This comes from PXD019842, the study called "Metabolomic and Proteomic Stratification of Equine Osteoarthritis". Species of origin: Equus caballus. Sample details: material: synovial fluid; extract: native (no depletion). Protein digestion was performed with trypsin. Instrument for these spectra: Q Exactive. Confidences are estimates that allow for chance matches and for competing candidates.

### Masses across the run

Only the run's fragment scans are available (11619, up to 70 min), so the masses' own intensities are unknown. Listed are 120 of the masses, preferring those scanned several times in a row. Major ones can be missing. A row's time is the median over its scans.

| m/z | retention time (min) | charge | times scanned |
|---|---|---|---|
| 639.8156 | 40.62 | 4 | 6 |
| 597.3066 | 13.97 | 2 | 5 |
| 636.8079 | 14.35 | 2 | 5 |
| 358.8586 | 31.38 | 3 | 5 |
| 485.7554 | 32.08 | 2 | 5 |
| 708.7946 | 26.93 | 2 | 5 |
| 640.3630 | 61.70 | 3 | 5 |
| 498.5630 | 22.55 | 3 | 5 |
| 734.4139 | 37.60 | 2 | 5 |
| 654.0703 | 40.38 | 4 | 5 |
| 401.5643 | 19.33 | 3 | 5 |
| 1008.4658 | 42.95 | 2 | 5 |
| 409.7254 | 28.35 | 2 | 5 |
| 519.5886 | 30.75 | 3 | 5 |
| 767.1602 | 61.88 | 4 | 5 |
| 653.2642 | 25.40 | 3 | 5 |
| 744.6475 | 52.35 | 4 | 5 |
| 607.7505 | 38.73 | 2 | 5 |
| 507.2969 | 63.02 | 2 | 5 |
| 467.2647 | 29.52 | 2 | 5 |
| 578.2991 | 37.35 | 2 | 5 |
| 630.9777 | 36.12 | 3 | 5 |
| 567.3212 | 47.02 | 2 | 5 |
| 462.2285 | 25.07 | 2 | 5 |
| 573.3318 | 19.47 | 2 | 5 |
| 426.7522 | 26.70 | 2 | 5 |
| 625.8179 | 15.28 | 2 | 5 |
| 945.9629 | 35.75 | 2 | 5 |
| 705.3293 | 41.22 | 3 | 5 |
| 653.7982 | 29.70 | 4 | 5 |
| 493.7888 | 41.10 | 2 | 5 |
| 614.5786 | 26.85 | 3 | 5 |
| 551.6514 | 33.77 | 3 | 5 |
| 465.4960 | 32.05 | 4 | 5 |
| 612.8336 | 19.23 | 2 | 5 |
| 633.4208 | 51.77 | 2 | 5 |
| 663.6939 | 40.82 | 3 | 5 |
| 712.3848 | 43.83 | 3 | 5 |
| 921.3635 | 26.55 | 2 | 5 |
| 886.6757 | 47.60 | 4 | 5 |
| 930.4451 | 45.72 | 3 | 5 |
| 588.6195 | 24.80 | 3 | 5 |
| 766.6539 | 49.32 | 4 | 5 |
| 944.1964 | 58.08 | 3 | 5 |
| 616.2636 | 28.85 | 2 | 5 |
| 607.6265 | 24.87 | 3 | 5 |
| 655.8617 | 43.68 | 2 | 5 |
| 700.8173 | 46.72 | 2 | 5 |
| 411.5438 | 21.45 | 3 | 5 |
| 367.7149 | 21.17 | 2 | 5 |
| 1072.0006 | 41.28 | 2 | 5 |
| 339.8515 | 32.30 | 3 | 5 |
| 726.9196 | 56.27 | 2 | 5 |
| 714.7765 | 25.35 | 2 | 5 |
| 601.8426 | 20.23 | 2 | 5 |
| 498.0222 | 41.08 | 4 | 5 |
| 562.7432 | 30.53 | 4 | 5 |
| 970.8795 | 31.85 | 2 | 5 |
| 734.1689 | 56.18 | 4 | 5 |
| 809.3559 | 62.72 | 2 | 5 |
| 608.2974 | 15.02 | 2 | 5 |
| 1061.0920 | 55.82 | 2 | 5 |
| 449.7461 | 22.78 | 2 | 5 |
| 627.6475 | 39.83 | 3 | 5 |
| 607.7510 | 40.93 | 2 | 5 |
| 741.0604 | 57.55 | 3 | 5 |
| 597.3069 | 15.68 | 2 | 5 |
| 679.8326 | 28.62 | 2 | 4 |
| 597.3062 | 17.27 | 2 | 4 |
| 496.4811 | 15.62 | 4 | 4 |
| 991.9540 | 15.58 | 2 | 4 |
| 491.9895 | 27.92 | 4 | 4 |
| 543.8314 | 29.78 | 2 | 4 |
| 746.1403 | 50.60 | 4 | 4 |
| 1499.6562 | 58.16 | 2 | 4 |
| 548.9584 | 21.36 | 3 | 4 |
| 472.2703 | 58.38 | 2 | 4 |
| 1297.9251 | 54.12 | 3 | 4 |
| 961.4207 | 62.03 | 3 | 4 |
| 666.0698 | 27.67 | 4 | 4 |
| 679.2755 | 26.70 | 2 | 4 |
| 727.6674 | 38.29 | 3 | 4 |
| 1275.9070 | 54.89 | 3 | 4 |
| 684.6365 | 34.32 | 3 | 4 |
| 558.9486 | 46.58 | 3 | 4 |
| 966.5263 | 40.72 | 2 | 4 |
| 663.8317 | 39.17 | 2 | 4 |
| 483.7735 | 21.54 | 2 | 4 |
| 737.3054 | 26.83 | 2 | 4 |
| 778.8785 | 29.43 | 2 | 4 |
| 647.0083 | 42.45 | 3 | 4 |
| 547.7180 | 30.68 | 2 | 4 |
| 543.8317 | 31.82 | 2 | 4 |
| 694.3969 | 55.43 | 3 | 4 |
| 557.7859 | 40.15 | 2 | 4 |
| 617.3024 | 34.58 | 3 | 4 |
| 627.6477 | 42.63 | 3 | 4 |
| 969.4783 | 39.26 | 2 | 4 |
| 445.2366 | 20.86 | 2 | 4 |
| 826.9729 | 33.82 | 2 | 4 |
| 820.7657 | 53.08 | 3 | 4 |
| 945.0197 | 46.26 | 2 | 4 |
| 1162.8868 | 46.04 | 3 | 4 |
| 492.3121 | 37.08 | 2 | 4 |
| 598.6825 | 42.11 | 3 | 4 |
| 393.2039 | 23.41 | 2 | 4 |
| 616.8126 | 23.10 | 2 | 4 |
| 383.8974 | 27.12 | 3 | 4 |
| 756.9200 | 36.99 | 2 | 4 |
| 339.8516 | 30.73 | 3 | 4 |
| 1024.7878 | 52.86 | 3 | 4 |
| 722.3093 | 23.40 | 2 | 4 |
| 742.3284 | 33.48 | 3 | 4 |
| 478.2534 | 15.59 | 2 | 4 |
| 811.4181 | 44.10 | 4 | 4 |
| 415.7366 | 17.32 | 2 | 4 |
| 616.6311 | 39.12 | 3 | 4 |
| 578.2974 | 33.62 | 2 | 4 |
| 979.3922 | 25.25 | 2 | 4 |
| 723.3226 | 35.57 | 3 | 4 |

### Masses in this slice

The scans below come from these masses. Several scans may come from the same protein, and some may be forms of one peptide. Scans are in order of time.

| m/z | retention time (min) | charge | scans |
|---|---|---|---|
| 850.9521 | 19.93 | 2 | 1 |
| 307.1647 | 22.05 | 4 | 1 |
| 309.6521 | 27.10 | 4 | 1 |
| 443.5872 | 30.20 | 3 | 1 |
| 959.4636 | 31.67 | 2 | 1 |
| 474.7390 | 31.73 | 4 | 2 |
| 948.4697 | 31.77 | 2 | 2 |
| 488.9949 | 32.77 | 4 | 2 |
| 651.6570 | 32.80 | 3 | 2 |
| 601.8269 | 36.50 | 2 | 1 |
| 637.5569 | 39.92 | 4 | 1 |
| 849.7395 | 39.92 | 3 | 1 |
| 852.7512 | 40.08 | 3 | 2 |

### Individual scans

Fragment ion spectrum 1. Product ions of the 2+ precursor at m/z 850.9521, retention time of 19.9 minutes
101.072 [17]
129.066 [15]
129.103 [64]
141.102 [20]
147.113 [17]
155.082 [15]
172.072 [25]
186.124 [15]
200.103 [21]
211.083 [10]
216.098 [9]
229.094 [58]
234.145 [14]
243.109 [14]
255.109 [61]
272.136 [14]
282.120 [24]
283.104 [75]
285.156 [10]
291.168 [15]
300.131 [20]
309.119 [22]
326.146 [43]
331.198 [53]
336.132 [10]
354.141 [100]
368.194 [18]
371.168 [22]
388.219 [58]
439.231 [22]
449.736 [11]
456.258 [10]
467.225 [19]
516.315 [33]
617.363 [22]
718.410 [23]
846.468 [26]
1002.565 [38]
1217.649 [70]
Peptide: GNGAAISQGVQTTK(+57.02)PSK
Estimated probability: 70%
Annotation: 101.072 immonium Q, 129.066 int GA, 129.103 y1-H2O, 147.113 y1, 172.072 b2, 200.103 int GAA, 211.083 b3-H2O, 216.098 int SQ, 229.094 b3, 234.145 y2, 243.109 int NGA, 272.136 a4, 282.120 b4-H2O, 283.104 b4-NH3, 285.156 int QGV, 300.131 b4, 331.198 y3, 354.141 b5-NH3, 371.168 b5, 388.219 int TTK(+57.02), 467.225 b6-NH3, 516.315 y4, 617.363 y5, 718.410 y6, 846.468 y7, 1002.565 y9, 1217.649 y11

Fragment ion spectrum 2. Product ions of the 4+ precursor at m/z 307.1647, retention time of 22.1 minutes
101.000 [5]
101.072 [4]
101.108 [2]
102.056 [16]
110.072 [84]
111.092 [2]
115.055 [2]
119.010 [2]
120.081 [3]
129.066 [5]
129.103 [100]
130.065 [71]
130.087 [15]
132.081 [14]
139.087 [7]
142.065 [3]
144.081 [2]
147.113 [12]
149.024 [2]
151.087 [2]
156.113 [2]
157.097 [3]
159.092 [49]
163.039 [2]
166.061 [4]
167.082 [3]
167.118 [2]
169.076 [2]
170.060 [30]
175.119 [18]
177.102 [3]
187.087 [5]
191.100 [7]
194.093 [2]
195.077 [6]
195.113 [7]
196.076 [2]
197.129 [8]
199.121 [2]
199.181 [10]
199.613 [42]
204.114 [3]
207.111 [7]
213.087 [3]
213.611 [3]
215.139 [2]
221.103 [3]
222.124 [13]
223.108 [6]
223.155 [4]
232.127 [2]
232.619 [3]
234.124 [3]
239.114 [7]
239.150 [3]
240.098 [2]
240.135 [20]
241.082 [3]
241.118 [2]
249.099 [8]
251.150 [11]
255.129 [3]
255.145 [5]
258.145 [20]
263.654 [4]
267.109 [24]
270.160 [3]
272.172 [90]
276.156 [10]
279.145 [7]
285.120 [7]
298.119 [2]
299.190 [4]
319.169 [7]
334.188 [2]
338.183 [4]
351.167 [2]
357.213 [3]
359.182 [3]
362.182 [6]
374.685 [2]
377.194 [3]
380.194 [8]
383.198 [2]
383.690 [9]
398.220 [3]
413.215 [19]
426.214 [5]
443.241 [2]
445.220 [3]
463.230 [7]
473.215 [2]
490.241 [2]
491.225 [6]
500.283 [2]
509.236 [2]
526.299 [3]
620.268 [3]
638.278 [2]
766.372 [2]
Peptide: QKWQELHEK
Estimated probability: 99%
Annotation: 101.072 a1, 101.108 immonium K, 102.056 immonium E, 110.072 immonium H, 129.103 y1-H2O, 130.087 y1-NH3, 147.113 y1, 159.092 immonium W, 207.111 y3++, 213.611 b3-NH3++, 222.124 b3++, 239.150 b2-H2O, 240.135 b2-NH3, 258.145 y2-H2O, 263.654 y4++, 276.156 y2, 319.169 y5-H2O++, 362.182 int ELH-H2O, 380.194 int ELH, 383.198 y6-H2O++, 383.690 y6-NH3++, 413.215 y3, 426.214 b3-NH3, 443.241 b3, 509.236 int ELHE, 526.299 y4, 766.372 y6-NH3

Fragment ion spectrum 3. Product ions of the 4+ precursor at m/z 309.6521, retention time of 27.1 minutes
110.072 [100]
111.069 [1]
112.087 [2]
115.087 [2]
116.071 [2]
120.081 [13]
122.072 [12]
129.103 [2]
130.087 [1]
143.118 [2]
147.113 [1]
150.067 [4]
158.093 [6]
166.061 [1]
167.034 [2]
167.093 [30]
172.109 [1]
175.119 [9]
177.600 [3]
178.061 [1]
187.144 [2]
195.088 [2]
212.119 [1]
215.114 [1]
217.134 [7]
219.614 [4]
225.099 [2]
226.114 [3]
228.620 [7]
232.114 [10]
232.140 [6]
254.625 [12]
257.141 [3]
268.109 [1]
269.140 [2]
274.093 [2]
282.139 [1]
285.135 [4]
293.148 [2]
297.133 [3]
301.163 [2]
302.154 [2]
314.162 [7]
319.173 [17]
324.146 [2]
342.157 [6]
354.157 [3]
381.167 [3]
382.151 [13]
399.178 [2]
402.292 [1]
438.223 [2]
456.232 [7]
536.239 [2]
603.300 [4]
Peptide: (+57.02)-HFGHPFHSGR
Estimated probability: 65%
Alternatives: H(+57.02)FGHPFHSGR 20%
Annotation, assuming the first: 110.072 immonium H, 112.087 immonium R-NH3, 120.081 immonium F, 158.093 y1-NH3, 167.093 a1, 175.119 y1, 195.088 b1, 215.114 y2-NH3, 219.614 y4-H2O++, 225.099 int HS, 228.620 y4++, 232.140 y2, 257.141 int FH-CO, 285.135 int FH, 293.148 y5-H2O++, 301.163 y3-H2O, 302.154 y5++, 314.162 a2, 319.173 y3, 324.146 b2-H2O, 342.157 b2, 381.167 b3-H2O, 399.178 b3, 438.223 y4-H2O, 456.232 y4, 536.239 b4, 603.300 y5

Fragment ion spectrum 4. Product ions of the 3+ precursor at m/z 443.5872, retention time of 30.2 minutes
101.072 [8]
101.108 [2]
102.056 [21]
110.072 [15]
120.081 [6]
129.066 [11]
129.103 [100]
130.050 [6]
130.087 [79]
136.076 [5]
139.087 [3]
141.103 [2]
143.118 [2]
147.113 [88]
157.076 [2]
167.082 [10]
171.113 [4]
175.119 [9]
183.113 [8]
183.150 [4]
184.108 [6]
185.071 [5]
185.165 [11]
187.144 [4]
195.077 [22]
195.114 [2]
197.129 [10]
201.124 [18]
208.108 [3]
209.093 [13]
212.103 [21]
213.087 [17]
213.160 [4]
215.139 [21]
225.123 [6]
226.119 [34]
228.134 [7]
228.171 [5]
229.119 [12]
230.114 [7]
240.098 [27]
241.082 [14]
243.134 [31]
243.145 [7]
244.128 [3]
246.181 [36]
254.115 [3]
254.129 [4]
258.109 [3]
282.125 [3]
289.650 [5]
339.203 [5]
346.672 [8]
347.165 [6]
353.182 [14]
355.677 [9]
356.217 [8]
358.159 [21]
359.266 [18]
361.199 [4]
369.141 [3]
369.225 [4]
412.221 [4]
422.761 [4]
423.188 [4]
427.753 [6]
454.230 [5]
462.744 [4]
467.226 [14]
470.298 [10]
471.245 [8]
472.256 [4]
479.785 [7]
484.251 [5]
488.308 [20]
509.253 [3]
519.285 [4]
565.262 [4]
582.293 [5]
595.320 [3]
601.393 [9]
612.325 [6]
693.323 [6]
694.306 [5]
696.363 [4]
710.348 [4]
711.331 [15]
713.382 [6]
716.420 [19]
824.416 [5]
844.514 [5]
Peptide: QELNKDLELVK
Estimated probability: 99%
Annotation: 101.072 a1, 101.108 immonium K, 102.056 immonium E, 129.103 y1-H2O, 130.087 y1-NH3, 147.113 y1, 185.165 int LV-CO, 201.124 int DL-CO, 213.160 int LV, 215.139 int EL-CO, 225.123 int EL-H2O, 228.134 int LN, 228.171 y2-H2O, 229.119 int DL, 230.114 a2, 240.098 b2-H2O, 241.082 b2-NH3, 243.134 int EL, 243.145 int NK, 244.128 int KD, 246.181 y2, 258.109 b2, 353.182 b3-H2O, 355.677 b6-H2O++, 356.217 int LEL, 358.159 int DLE, 359.266 y3, 412.221 b7-H2O++, 422.761 y7++, 467.226 b4-H2O, 470.298 y4-H2O, 471.245 int DLEL, 479.785 y8++, 488.308 y4, 595.320 b5-H2O, 601.393 y5, 710.348 b6-H2O, 711.331 b6-NH3, 716.420 y6, 824.416 b7-NH3, 844.514 y7

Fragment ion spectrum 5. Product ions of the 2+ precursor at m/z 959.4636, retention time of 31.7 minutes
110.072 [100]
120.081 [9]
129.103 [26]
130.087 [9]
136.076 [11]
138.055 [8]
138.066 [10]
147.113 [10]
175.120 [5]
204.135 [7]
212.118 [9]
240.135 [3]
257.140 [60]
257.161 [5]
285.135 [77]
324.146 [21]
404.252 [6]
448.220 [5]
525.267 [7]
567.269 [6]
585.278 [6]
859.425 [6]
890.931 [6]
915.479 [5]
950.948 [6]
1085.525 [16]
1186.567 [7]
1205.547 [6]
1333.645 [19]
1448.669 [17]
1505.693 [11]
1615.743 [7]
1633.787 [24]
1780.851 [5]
Peptide: HFGKDFTPELQASYQK, carrying a sodium ion in place of a proton (+21.982 Da) at an undetermined site
Estimated probability: 90%
Annotation: 110.072 immonium H, 120.081 immonium F, 129.103 y1-H2O, 130.087 y1-NH3, 136.076 immonium Y, 147.113 y1, 257.140 a2, 257.161 y2-H2O, 285.135 b2, 324.146 b3-H2O, 448.220 int FGKD, 525.267 y4, 567.269 b5-H2O, 585.278 b5, 890.931 y15++, 950.948 parent-NH3++, 1085.525 y9, 1186.567 y10, 1333.645 y11, 1448.669 y12, 1633.787 y14, 1780.851 y15

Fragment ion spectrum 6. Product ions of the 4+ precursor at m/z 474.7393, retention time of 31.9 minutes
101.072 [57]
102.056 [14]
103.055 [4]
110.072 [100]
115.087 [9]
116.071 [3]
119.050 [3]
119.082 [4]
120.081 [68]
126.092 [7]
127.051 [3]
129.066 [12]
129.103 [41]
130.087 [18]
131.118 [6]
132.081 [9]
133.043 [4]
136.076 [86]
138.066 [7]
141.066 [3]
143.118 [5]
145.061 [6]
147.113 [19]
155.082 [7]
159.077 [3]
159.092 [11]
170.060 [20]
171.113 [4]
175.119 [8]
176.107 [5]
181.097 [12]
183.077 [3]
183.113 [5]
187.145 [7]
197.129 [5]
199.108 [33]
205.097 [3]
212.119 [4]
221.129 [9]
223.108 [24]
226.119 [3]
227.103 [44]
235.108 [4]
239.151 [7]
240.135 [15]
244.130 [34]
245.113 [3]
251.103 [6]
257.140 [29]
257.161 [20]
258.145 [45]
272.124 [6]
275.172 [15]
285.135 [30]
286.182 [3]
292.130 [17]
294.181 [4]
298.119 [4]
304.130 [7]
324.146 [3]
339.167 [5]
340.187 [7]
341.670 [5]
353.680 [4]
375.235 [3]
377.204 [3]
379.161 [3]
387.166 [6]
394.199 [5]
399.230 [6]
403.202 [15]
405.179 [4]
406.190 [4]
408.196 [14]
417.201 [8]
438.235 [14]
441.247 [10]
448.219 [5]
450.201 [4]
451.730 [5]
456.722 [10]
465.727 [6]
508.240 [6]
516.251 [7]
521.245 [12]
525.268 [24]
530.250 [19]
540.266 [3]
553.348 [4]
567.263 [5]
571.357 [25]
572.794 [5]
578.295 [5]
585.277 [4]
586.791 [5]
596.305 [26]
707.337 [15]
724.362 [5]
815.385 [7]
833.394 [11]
Compared with scan 5, the neutral mass is about 21.98 Da lighter. Shared peaks include scan 5's b2, b5, y1 and y4.
Peptide: HFGKDFTPELQASYQK
Estimated probability: 99%
Annotation: 101.072 immonium Q, 102.056 immonium E, 110.072 immonium H, 120.081 immonium F, 129.103 y1-H2O, 130.087 y1-NH3, 136.076 immonium Y, 141.066 int AS-H2O, 147.113 y1, 159.077 int AS, 171.113 int TP-CO, 181.097 int TP-H2O, 199.108 int TP, 205.097 int FG, 223.108 int SY-CO, 227.103 int PE, 244.130 int KD, 251.103 int SY, 257.140 a2, 257.161 y2-H2O, 258.145 y2-NH3, 275.172 y2, 285.135 b2, 292.130 int YQ, 324.146 b3-H2O, 340.187 int PEL, 353.680 y6-H2O++, 379.161 int SYQ, 408.196 b7-H2O++, 417.201 b7++, 438.235 y3, 448.219 int FGKD, 450.201 int QASY, 456.722 b8-H2O++, 465.727 b8++, 508.240 y4-NH3, 521.245 b9-H2O++, 525.268 y4, 530.250 b9++, 567.263 b5-H2O, 578.295 y5-H2O, 585.277 b5, 586.791 b10++, 596.305 y5, 707.337 y6-NH3, 724.362 y6, 815.385 b7-H2O, 833.394 b7

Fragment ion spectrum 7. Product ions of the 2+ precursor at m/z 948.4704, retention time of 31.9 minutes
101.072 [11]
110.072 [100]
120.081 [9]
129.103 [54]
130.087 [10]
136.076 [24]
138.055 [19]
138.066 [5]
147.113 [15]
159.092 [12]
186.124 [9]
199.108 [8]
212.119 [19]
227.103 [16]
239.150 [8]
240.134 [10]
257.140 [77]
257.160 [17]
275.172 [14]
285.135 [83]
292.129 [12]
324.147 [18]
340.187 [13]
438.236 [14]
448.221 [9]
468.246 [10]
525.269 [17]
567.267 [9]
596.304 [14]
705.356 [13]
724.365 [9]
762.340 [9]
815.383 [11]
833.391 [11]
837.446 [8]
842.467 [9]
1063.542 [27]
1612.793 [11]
The same neutral mass as scan 6, in a different charge state and at about the same time. Shared peaks include scan 6's b2, b7, y1, y2, y3, y4, y5 and y6.
Peptide: HFGKDFTPELQASYQK
Estimated probability: 99%
Annotation: 101.072 immonium Q, 110.072 immonium H, 120.081 immonium F, 129.103 y1-H2O, 130.087 y1-NH3, 136.076 immonium Y, 147.113 y1, 186.124 int GK, 199.108 int TP, 227.103 int PE, 257.140 a2, 257.160 y2-H2O, 275.172 y2, 285.135 b2, 292.129 int YQ, 324.147 b3-H2O, 340.187 int PEL, 438.236 y3, 448.221 int FGKD, 468.246 int PELQ, 525.269 y4, 567.267 b5-H2O, 596.304 y5, 724.365 y6, 815.383 b7-H2O, 833.391 b7, 837.446 y7, 1063.542 y9

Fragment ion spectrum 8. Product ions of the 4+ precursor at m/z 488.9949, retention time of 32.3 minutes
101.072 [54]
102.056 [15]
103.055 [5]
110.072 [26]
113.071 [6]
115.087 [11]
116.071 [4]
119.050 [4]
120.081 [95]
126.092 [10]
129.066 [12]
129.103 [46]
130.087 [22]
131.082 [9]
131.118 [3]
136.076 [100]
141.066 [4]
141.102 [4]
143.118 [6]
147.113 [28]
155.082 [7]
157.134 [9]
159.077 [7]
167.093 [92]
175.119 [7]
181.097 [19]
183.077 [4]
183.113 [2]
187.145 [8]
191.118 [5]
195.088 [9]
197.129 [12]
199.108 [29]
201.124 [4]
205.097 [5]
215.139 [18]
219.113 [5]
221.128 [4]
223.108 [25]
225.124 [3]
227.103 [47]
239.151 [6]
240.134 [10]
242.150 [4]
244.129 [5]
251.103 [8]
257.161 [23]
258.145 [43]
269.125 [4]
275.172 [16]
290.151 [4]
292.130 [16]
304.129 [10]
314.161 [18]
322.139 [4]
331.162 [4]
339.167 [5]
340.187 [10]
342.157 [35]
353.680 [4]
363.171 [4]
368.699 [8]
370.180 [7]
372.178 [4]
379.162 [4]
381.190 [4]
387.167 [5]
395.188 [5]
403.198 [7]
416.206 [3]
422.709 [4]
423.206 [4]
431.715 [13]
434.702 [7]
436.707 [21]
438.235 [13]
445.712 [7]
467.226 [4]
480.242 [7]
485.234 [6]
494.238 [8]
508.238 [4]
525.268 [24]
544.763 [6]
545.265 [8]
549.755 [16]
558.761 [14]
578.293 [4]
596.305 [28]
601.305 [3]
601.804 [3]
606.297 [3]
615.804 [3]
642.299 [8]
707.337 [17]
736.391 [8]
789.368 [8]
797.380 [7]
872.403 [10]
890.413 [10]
Peptide: H(+57.02)FGKDFTPELQASYQK
Estimated probability: 50%
Alternatives: (+57.02)-HFGKDFTPELQASYQK 40%
Annotation, assuming the first: 101.072 immonium Q, 102.056 immonium E, 110.072 immonium H, 120.081 immonium F, 129.103 y1-H2O, 130.087 y1-NH3, 131.082 int AS-CO, 136.076 immonium Y, 141.066 int AS-H2O, 147.113 y1, 159.077 int AS, 167.093 a1, 181.097 int TP-H2O, 199.108 int TP, 205.097 int FG, 223.108 int SY-CO, 227.103 int PE, 242.150 int LQ, 244.129 int KD, 251.103 int SY, 257.161 y2-H2O, 258.145 y2-NH3, 275.172 y2, 292.130 int YQ, 304.129 int ASY-H2O, 314.161 a2, 322.139 int ASY, 340.187 int PEL, 342.157 b2, 353.680 y6-H2O++, 379.162 int SYQ, 395.188 b6++, 436.707 b7-H2O++, 438.235 y3, 445.712 b7++, 485.234 b8-H2O++, 494.238 b8++, 508.238 y4-NH3, 525.268 y4, 549.755 b9-H2O++, 558.761 b9++, 578.293 y5-H2O, 596.305 y5, 606.297 b10-H2O++, 642.299 b5, 707.337 y6-NH3, 789.368 b6, 872.403 b7-H2O, 890.413 b7

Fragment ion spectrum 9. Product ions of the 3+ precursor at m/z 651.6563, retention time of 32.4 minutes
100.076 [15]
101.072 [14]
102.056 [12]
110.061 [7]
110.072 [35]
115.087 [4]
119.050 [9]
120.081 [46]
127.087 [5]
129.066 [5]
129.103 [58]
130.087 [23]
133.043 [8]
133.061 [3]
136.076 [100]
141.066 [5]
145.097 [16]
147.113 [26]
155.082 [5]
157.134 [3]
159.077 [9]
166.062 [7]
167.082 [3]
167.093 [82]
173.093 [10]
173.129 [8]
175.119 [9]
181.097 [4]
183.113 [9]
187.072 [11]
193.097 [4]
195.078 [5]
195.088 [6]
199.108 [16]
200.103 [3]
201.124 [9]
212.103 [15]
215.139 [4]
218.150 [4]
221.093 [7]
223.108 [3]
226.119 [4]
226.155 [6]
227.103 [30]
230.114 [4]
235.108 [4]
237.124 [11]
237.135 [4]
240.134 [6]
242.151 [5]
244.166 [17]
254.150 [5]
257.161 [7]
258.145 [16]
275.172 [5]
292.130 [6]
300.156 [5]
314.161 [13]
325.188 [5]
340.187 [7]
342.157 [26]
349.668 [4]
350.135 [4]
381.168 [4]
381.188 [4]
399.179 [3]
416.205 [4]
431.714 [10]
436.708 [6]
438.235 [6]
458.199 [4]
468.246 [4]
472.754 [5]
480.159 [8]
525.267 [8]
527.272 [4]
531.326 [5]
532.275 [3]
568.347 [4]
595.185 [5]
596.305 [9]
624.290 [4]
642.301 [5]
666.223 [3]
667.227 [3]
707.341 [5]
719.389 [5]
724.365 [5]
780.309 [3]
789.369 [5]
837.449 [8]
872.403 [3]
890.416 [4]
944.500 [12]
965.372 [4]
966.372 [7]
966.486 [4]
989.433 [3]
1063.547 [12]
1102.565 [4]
Against scan 6, this peptide measures about 57.02 Da heavier. Shared peaks include that scan's y1, y2, y3, y4, y5 and y6. Moved by the same mass: that scan's b2 to 342.157, b5 to 642.301, b7 to 890.416.
Peptide: (+57.02)-HFGKDFTPELQASYQK
Estimated probability: 55%
Alternatives: H(+57.02)FGKDFTPELQASYQK 35%
Annotation, assuming the first: 101.072 immonium Q, 102.056 immonium E, 110.072 immonium H, 120.081 immonium F, 129.103 y1-H2O, 130.087 y1-NH3, 136.076 immonium Y, 141.066 int AS-H2O, 147.113 y1, 159.077 int AS, 167.093 a1, 181.097 int TP-H2O, 195.088 b1, 199.108 int TP, 200.103 int QA, 227.103 int PE, 242.151 int LQ, 257.161 y2-H2O, 258.145 y2-NH3, 275.172 y2, 292.130 int YQ, 314.161 a2, 340.187 int PEL, 342.157 b2, 381.168 b3-H2O, 399.179 b3, 436.708 b7-H2O++, 438.235 y3, 468.246 int PELQ, 525.267 y4, 527.272 b4, 532.275 y9++, 596.305 y5, 624.290 b5-H2O, 642.301 b5, 707.341 y6-NH3, 724.365 y6, 789.369 b6, 837.449 y7, 872.403 b7-H2O, 890.416 b7, 966.486 y8, 1063.547 y9

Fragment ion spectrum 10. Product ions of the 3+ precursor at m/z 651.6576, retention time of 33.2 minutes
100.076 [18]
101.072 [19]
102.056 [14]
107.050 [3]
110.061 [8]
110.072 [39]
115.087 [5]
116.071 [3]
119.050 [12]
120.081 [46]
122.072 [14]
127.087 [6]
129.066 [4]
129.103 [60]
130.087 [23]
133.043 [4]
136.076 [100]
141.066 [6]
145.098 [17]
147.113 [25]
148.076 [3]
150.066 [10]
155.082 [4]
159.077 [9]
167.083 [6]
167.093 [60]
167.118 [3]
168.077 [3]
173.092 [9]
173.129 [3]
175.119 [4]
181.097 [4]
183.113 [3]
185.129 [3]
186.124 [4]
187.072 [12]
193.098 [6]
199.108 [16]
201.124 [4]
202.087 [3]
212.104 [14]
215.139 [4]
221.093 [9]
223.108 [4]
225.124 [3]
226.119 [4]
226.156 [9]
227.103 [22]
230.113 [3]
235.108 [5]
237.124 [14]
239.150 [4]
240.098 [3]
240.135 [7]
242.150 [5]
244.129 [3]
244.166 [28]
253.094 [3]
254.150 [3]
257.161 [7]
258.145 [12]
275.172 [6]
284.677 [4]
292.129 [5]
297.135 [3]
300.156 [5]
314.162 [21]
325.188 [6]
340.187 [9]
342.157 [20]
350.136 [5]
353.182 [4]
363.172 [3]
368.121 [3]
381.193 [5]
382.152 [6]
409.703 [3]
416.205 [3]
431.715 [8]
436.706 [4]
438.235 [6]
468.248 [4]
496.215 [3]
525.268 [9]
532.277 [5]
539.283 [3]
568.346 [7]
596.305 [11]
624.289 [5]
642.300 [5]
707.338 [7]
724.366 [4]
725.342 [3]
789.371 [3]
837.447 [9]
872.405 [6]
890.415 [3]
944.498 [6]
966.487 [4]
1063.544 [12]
Peptide: H(+57.02)FGKDFTPELQASYQK
Estimated probability: 35%
Alternatives: (+57.02)-HFGKDFTPELQASYQK 30%
Annotation, assuming the first: 101.072 immonium Q, 102.056 immonium E, 110.072 immonium H, 120.081 immonium F, 129.103 y1-H2O, 130.087 y1-NH3, 136.076 immonium Y, 141.066 int AS-H2O, 147.113 y1, 159.077 int AS, 167.093 a1, 181.097 int TP-H2O, 186.124 int GK, 199.108 int TP, 227.103 int PE, 242.150 int LQ, 244.129 int KD, 257.161 y2-H2O, 258.145 y2-NH3, 275.172 y2, 292.129 int YQ, 314.162 a2, 340.187 int PEL, 342.157 b2, 436.706 b7-H2O++, 438.235 y3, 468.248 int PELQ, 525.268 y4, 532.277 y9++, 539.283 int PELQA, 596.305 y5, 624.289 b5-H2O, 642.300 b5, 707.338 y6-NH3, 724.366 y6, 789.371 b6, 837.447 y7, 872.405 b7-H2O, 890.415 b7, 966.487 y8, 1063.544 y9

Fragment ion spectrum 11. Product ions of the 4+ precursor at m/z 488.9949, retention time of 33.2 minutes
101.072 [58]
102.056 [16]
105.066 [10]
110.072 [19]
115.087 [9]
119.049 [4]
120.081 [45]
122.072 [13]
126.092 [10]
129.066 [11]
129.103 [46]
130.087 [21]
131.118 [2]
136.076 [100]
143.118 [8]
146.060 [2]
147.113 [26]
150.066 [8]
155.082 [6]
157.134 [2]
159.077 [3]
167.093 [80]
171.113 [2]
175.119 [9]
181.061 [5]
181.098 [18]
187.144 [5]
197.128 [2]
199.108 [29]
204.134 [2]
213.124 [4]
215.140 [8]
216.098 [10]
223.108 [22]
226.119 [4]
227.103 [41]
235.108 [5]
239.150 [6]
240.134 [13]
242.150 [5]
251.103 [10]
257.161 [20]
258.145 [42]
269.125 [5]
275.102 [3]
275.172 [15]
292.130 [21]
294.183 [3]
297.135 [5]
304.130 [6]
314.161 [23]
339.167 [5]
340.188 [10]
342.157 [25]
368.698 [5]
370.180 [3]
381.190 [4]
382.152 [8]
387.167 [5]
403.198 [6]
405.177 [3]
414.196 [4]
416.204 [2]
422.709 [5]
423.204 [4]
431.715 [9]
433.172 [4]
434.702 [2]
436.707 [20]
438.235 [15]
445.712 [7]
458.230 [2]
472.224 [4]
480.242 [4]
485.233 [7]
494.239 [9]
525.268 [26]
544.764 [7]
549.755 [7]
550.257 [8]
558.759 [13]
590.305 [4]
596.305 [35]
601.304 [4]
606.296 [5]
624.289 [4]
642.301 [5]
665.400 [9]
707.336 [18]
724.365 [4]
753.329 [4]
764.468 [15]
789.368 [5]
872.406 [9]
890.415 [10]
Peptide: (+57.02)-HFGKDFTPELQASYQK
Estimated probability: 45%
Alternatives: H(+57.02)FGKDFTPELQASYQK 25%
Annotation, assuming the first: 101.072 immonium Q, 102.056 immonium E, 110.072 immonium H, 120.081 immonium F, 129.103 y1-H2O, 130.087 y1-NH3, 136.076 immonium Y, 147.113 y1, 159.077 int AS, 167.093 a1, 171.113 int TP-CO, 181.098 int TP-H2O, 199.108 int TP, 223.108 int SY-CO, 227.103 int PE, 242.150 int LQ, 251.103 int SY, 257.161 y2-H2O, 258.145 y2-NH3, 275.172 y2, 292.130 int YQ, 314.161 a2, 340.188 int PEL, 342.157 b2, 436.707 b7-H2O++, 438.235 y3, 445.712 b7++, 485.233 b8-H2O++, 494.239 b8++, 525.268 y4, 549.755 b9-H2O++, 550.257 b9-H2O++ 13C, 558.759 b9++, 596.305 y5, 606.296 b10-H2O++, 624.289 b5-H2O, 642.301 b5, 707.336 y6-NH3, 724.365 y6, 789.368 b6, 872.406 b7-H2O, 890.415 b7

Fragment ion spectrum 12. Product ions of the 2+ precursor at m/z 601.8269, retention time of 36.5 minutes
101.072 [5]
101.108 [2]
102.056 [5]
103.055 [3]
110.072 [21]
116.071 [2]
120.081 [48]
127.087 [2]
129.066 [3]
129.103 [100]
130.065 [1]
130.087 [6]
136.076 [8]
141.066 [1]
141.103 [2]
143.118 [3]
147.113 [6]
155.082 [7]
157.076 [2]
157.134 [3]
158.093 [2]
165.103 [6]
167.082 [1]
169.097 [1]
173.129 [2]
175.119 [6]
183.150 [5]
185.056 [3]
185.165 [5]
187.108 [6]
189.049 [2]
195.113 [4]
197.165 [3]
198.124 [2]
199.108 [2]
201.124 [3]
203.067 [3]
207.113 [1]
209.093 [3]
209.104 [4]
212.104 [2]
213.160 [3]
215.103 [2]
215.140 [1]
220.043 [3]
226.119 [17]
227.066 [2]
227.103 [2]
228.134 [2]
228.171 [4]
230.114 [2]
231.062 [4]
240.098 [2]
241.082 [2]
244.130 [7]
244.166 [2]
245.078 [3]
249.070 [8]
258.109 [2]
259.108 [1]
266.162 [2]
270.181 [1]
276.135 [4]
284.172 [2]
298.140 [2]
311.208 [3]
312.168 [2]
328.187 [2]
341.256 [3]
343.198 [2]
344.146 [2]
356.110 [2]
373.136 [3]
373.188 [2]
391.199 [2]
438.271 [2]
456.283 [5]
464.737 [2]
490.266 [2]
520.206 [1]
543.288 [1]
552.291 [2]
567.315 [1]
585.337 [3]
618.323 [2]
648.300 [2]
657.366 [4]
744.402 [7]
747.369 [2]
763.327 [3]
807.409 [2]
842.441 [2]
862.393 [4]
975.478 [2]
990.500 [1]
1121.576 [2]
Peptide: none found

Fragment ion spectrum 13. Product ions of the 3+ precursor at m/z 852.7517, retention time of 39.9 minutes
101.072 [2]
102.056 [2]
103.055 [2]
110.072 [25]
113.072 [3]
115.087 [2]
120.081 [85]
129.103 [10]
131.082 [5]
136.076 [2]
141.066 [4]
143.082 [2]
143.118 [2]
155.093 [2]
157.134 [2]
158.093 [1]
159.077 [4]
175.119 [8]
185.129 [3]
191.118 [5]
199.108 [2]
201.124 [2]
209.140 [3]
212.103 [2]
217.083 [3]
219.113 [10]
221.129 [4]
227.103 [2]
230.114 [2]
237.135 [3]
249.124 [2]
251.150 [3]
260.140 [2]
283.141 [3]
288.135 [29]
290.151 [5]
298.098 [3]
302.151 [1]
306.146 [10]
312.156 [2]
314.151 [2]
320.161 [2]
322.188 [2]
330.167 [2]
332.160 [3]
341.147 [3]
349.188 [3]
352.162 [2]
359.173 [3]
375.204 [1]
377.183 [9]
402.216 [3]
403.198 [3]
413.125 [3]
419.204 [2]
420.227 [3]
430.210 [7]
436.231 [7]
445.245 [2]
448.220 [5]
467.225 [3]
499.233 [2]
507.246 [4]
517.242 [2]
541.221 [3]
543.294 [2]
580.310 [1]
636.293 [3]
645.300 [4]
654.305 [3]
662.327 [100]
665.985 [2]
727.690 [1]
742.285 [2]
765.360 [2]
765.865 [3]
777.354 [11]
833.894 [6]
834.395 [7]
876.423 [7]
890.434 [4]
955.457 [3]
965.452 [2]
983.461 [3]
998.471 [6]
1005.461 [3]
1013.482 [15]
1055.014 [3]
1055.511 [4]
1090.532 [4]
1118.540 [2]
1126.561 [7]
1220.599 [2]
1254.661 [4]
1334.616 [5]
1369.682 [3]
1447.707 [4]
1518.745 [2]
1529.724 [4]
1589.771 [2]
Peptide: GTFAALSELHC(+57.02)DKLHVDPENFR
Estimated probability: 99%
Annotation: 102.056 immonium E, 110.072 immonium H, 115.087 int AA-CO, 120.081 immonium F, 131.082 a2, 141.066 b2-H2O, 143.082 int AA, 157.134 int AL-CO, 158.093 y1-NH3, 159.077 b2, 175.119 y1, 185.129 int AL, 191.118 int FA-CO, 199.108 int PE-CO, 201.124 int LS, 209.140 int HV-CO, 217.083 int SE, 219.113 int FA, 221.129 int TF-CO, 227.103 int PE, 237.135 int HV, 249.124 int TF, 251.150 int LH, 283.141 y4++, 288.135 b3-H2O, 290.151 int FAA, 298.098 int HC(+57.02), 302.151 int TFA-H2O, 306.146 b3, 312.156 int VDP, 320.161 int TFA, 322.188 y2, 330.167 int LSE, 341.147 int PEN, 349.188 a4, 352.162 int HVD, 359.173 b4-H2O, 377.183 b4, 413.125 int HC(+57.02)D, 419.204 y3-NH3, 420.227 a5, 430.210 b5-H2O, 436.231 y3, 448.220 b5, 467.225 int SELH, 507.246 y8++, 517.242 int C(+57.02)DKL, 541.221 int HC(+57.02)DK, 543.294 b6-H2O, 645.300 y5-NH3, 662.327 y5, 765.360 y12++, 765.865 y12++ 13C, 777.354 y6, 833.894 y13++, 834.395 y13++ 13C, 876.423 y7, 998.471 y16++, 1013.482 y8, 1055.014 y17++, 1055.511 y17++ 13C, 1090.532 y18++, 1126.561 y9, 1254.661 y10, 1369.682 y11, 1529.724 y12

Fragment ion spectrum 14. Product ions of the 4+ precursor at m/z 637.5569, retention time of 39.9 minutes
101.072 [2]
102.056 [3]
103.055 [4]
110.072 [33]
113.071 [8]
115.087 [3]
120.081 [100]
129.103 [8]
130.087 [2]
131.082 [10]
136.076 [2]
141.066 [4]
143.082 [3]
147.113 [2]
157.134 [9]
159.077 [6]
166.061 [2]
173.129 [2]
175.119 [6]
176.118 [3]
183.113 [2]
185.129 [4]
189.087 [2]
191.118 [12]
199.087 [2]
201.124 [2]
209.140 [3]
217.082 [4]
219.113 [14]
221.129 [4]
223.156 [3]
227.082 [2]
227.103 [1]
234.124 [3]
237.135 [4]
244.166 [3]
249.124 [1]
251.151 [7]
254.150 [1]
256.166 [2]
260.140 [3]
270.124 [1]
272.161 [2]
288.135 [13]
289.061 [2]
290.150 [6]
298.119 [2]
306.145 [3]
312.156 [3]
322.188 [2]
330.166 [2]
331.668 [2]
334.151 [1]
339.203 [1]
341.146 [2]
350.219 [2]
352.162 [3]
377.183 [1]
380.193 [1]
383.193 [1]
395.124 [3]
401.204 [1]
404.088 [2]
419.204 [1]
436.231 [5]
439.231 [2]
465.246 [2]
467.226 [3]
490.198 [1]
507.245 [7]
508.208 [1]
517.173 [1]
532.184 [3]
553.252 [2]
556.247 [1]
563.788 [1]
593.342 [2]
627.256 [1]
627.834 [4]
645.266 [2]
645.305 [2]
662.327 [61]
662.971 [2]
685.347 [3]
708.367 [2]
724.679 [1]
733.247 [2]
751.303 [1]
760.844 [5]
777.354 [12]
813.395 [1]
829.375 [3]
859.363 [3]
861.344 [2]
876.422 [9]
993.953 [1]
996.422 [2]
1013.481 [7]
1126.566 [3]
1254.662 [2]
Relative to scan 13, the neutral mass is about 9.03 Da lighter. Recurring here: that scan's y3, y5, y6, y7, y8, y8++, y9 and y10. Shifted by that mass, divided by the ion's charge: that scan's y12++ to 760.844, y13++ to 829.375, y16++ to 993.953.
Peptide: GTFAALSELHC(+47.98)DKLHVDPENFR
Estimated probability: 90%
Annotation: 102.056 immonium E, 110.072 immonium H, 115.087 int AA-CO, 120.081 immonium F, 131.082 a2, 141.066 b2-H2O, 143.082 int AA, 157.134 int AL-CO, 159.077 b2, 173.129 int LS-CO, 175.119 y1, 183.113 int LS-H2O, 185.129 int AL, 189.087 int SE-CO, 191.118 int FA-CO, 201.124 int LS, 209.140 int HV-CO, 217.082 int SE, 219.113 int FA, 221.129 int TF-CO, 223.156 int LH-CO, 227.103 int PE, 237.135 int HV, 249.124 int TF, 251.151 int LH, 254.150 int ALS-H2O, 256.166 int AAL, 272.161 int ALS, 288.135 b3-H2O, 289.061 int HC(+47.98), 290.150 int FAA, 306.145 b3, 312.156 int VDP, 322.188 y2, 330.166 int LSE, 331.668 y5++, 341.146 int PEN, 350.219 int LHV, 352.162 int HVD, 377.183 b4, 380.193 int ELH, 395.124 int C(+47.98)DK, 401.204 int ALSE, 404.088 int HC(+47.98)D, 419.204 y3-NH3, 436.231 y3, 465.246 int LHVD, 467.226 int SELH, 507.245 y8++, 508.208 int C(+47.98)DKL, 517.173 int LHC(+47.98)D, 532.184 int HC(+47.98)DK, 553.252 y13+++, 563.788 y9++, 627.834 y10++, 645.305 y5-NH3, 662.327 y5, 662.971 y16+++, 685.347 y11++, 760.844 y12++, 777.354 y6, 829.375 y13++, 876.422 y7, 993.953 y16++, 1013.481 y8, 1126.566 y9, 1254.662 y10

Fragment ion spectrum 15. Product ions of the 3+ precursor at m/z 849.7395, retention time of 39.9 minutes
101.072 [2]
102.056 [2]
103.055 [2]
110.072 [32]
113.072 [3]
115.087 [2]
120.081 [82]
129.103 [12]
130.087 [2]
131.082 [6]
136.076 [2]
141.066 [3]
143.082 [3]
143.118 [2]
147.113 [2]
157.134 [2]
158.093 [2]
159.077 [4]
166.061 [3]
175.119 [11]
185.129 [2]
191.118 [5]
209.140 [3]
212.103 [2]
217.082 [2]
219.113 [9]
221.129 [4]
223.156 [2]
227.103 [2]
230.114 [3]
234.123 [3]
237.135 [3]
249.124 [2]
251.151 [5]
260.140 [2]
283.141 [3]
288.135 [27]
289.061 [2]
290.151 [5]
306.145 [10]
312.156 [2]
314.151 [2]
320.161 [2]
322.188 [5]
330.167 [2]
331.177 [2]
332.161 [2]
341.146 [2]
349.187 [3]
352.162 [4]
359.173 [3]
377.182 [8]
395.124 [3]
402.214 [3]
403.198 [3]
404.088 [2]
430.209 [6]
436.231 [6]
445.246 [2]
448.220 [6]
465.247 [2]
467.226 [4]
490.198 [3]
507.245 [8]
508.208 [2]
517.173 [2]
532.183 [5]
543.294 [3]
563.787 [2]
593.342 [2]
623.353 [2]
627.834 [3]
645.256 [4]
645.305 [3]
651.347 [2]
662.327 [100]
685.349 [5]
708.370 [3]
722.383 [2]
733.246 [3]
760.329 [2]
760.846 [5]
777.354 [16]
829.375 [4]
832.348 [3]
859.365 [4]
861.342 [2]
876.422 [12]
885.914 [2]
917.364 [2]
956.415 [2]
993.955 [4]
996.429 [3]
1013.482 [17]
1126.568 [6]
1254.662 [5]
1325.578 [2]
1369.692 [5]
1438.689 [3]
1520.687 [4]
Same neutral mass as scan 14, at another charge and at about the same time. The peaks in common include that scan's y9, y9++, y10, y10++, y11++, y12++, y13++ and y16++.
Peptide: GTFAALSELHC(+47.98)DKLHVDPENFR
Estimated probability: 90%
Annotation: 102.056 immonium E, 110.072 immonium H, 115.087 int AA-CO, 120.081 immonium F, 131.082 a2, 141.066 b2-H2O, 143.082 int AA, 157.134 int AL-CO, 158.093 y1-NH3, 159.077 b2, 175.119 y1, 185.129 int AL, 191.118 int FA-CO, 209.140 int HV-CO, 217.082 int SE, 219.113 int FA, 221.129 int TF-CO, 223.156 int LH-CO, 227.103 int PE, 237.135 int HV, 249.124 int TF, 251.151 int LH, 283.141 y4++, 288.135 b3-H2O, 289.061 int HC(+47.98), 290.151 int FAA, 306.145 b3, 312.156 int VDP, 320.161 int TFA, 322.188 y2, 330.167 int LSE, 341.146 int PEN, 349.187 a4, 352.162 int HVD, 359.173 b4-H2O, 377.182 b4, 395.124 int C(+47.98)DK, 404.088 int HC(+47.98)D, 430.209 b5-H2O, 436.231 y3, 448.220 b5, 465.247 int LHVD, 467.226 int SELH, 507.245 y8++, 508.208 int C(+47.98)DKL, 517.173 int LHC(+47.98)D, 532.183 int HC(+47.98)DK, 543.294 b6-H2O, 563.787 y9++, 627.834 y10++, 645.305 y5-NH3, 662.327 y5, 685.349 y11++, 760.329 y6-NH3, 760.846 y12++, 777.354 y6, 829.375 y13++, 876.422 y7, 993.955 y16++, 1013.482 y8, 1126.568 y9, 1254.662 y10, 1369.692 y11, 1520.687 y12

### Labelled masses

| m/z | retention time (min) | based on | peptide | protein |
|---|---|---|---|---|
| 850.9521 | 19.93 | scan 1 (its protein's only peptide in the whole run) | GNGAAISQGVQTTK(+57.02)PSK (uncertain) | IGL, if the peptide is right (rests on one peptide) |
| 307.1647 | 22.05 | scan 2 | QKWQELHEK | APOA1 |
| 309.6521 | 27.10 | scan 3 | (+57.02)-HFGHPFHSGR (site uncertain) | hrg |
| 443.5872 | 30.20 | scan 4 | QELNKDLELVK | APOA1 |
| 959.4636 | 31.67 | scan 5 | HFGKDFTPELQASYQK and a sodium ion in place of a proton (+21.982 Da), position not fixed by the fragments | HBB (or a close relative) |
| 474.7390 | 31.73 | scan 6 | HFGKDFTPELQASYQK | HBB (or a close relative) |
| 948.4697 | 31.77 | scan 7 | HFGKDFTPELQASYQK | HBB (or a close relative) |
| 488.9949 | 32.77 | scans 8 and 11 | H(+57.02)FGKDFTPELQASYQK (site uncertain) | HBB (or a close relative) |
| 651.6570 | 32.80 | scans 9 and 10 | (+57.02)-HFGKDFTPELQASYQK (site uncertain) | HBB (or a close relative) |
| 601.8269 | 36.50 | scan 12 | unassigned | - |
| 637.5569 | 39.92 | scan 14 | GTFAALSELHC(+47.98)DKLHVDPENFR | HBB (or a close relative) |
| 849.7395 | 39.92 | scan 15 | GTFAALSELHC(+47.98)DKLHVDPENFR | HBB (or a close relative) |
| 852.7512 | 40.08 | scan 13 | GTFAALSELHC(+57.02)DKLHVDPENFR | HBB (or a close relative) |

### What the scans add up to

- Scans 2 and 4: 2 peptides of Apolipoprotein A-I (APOA1, A0A9L0RR06). These scans cover residues 107-117 and 140-148 of its 251 residues.
- Scans 5, 6, 7, 8, 9, 13, 14 and 15: 2 peptides of Hemoglobin subunit beta (HBB, P02062). These scans cover residues 83-104 and 117-132 of its 146 residues. Scans 10 and 11 may belong here too.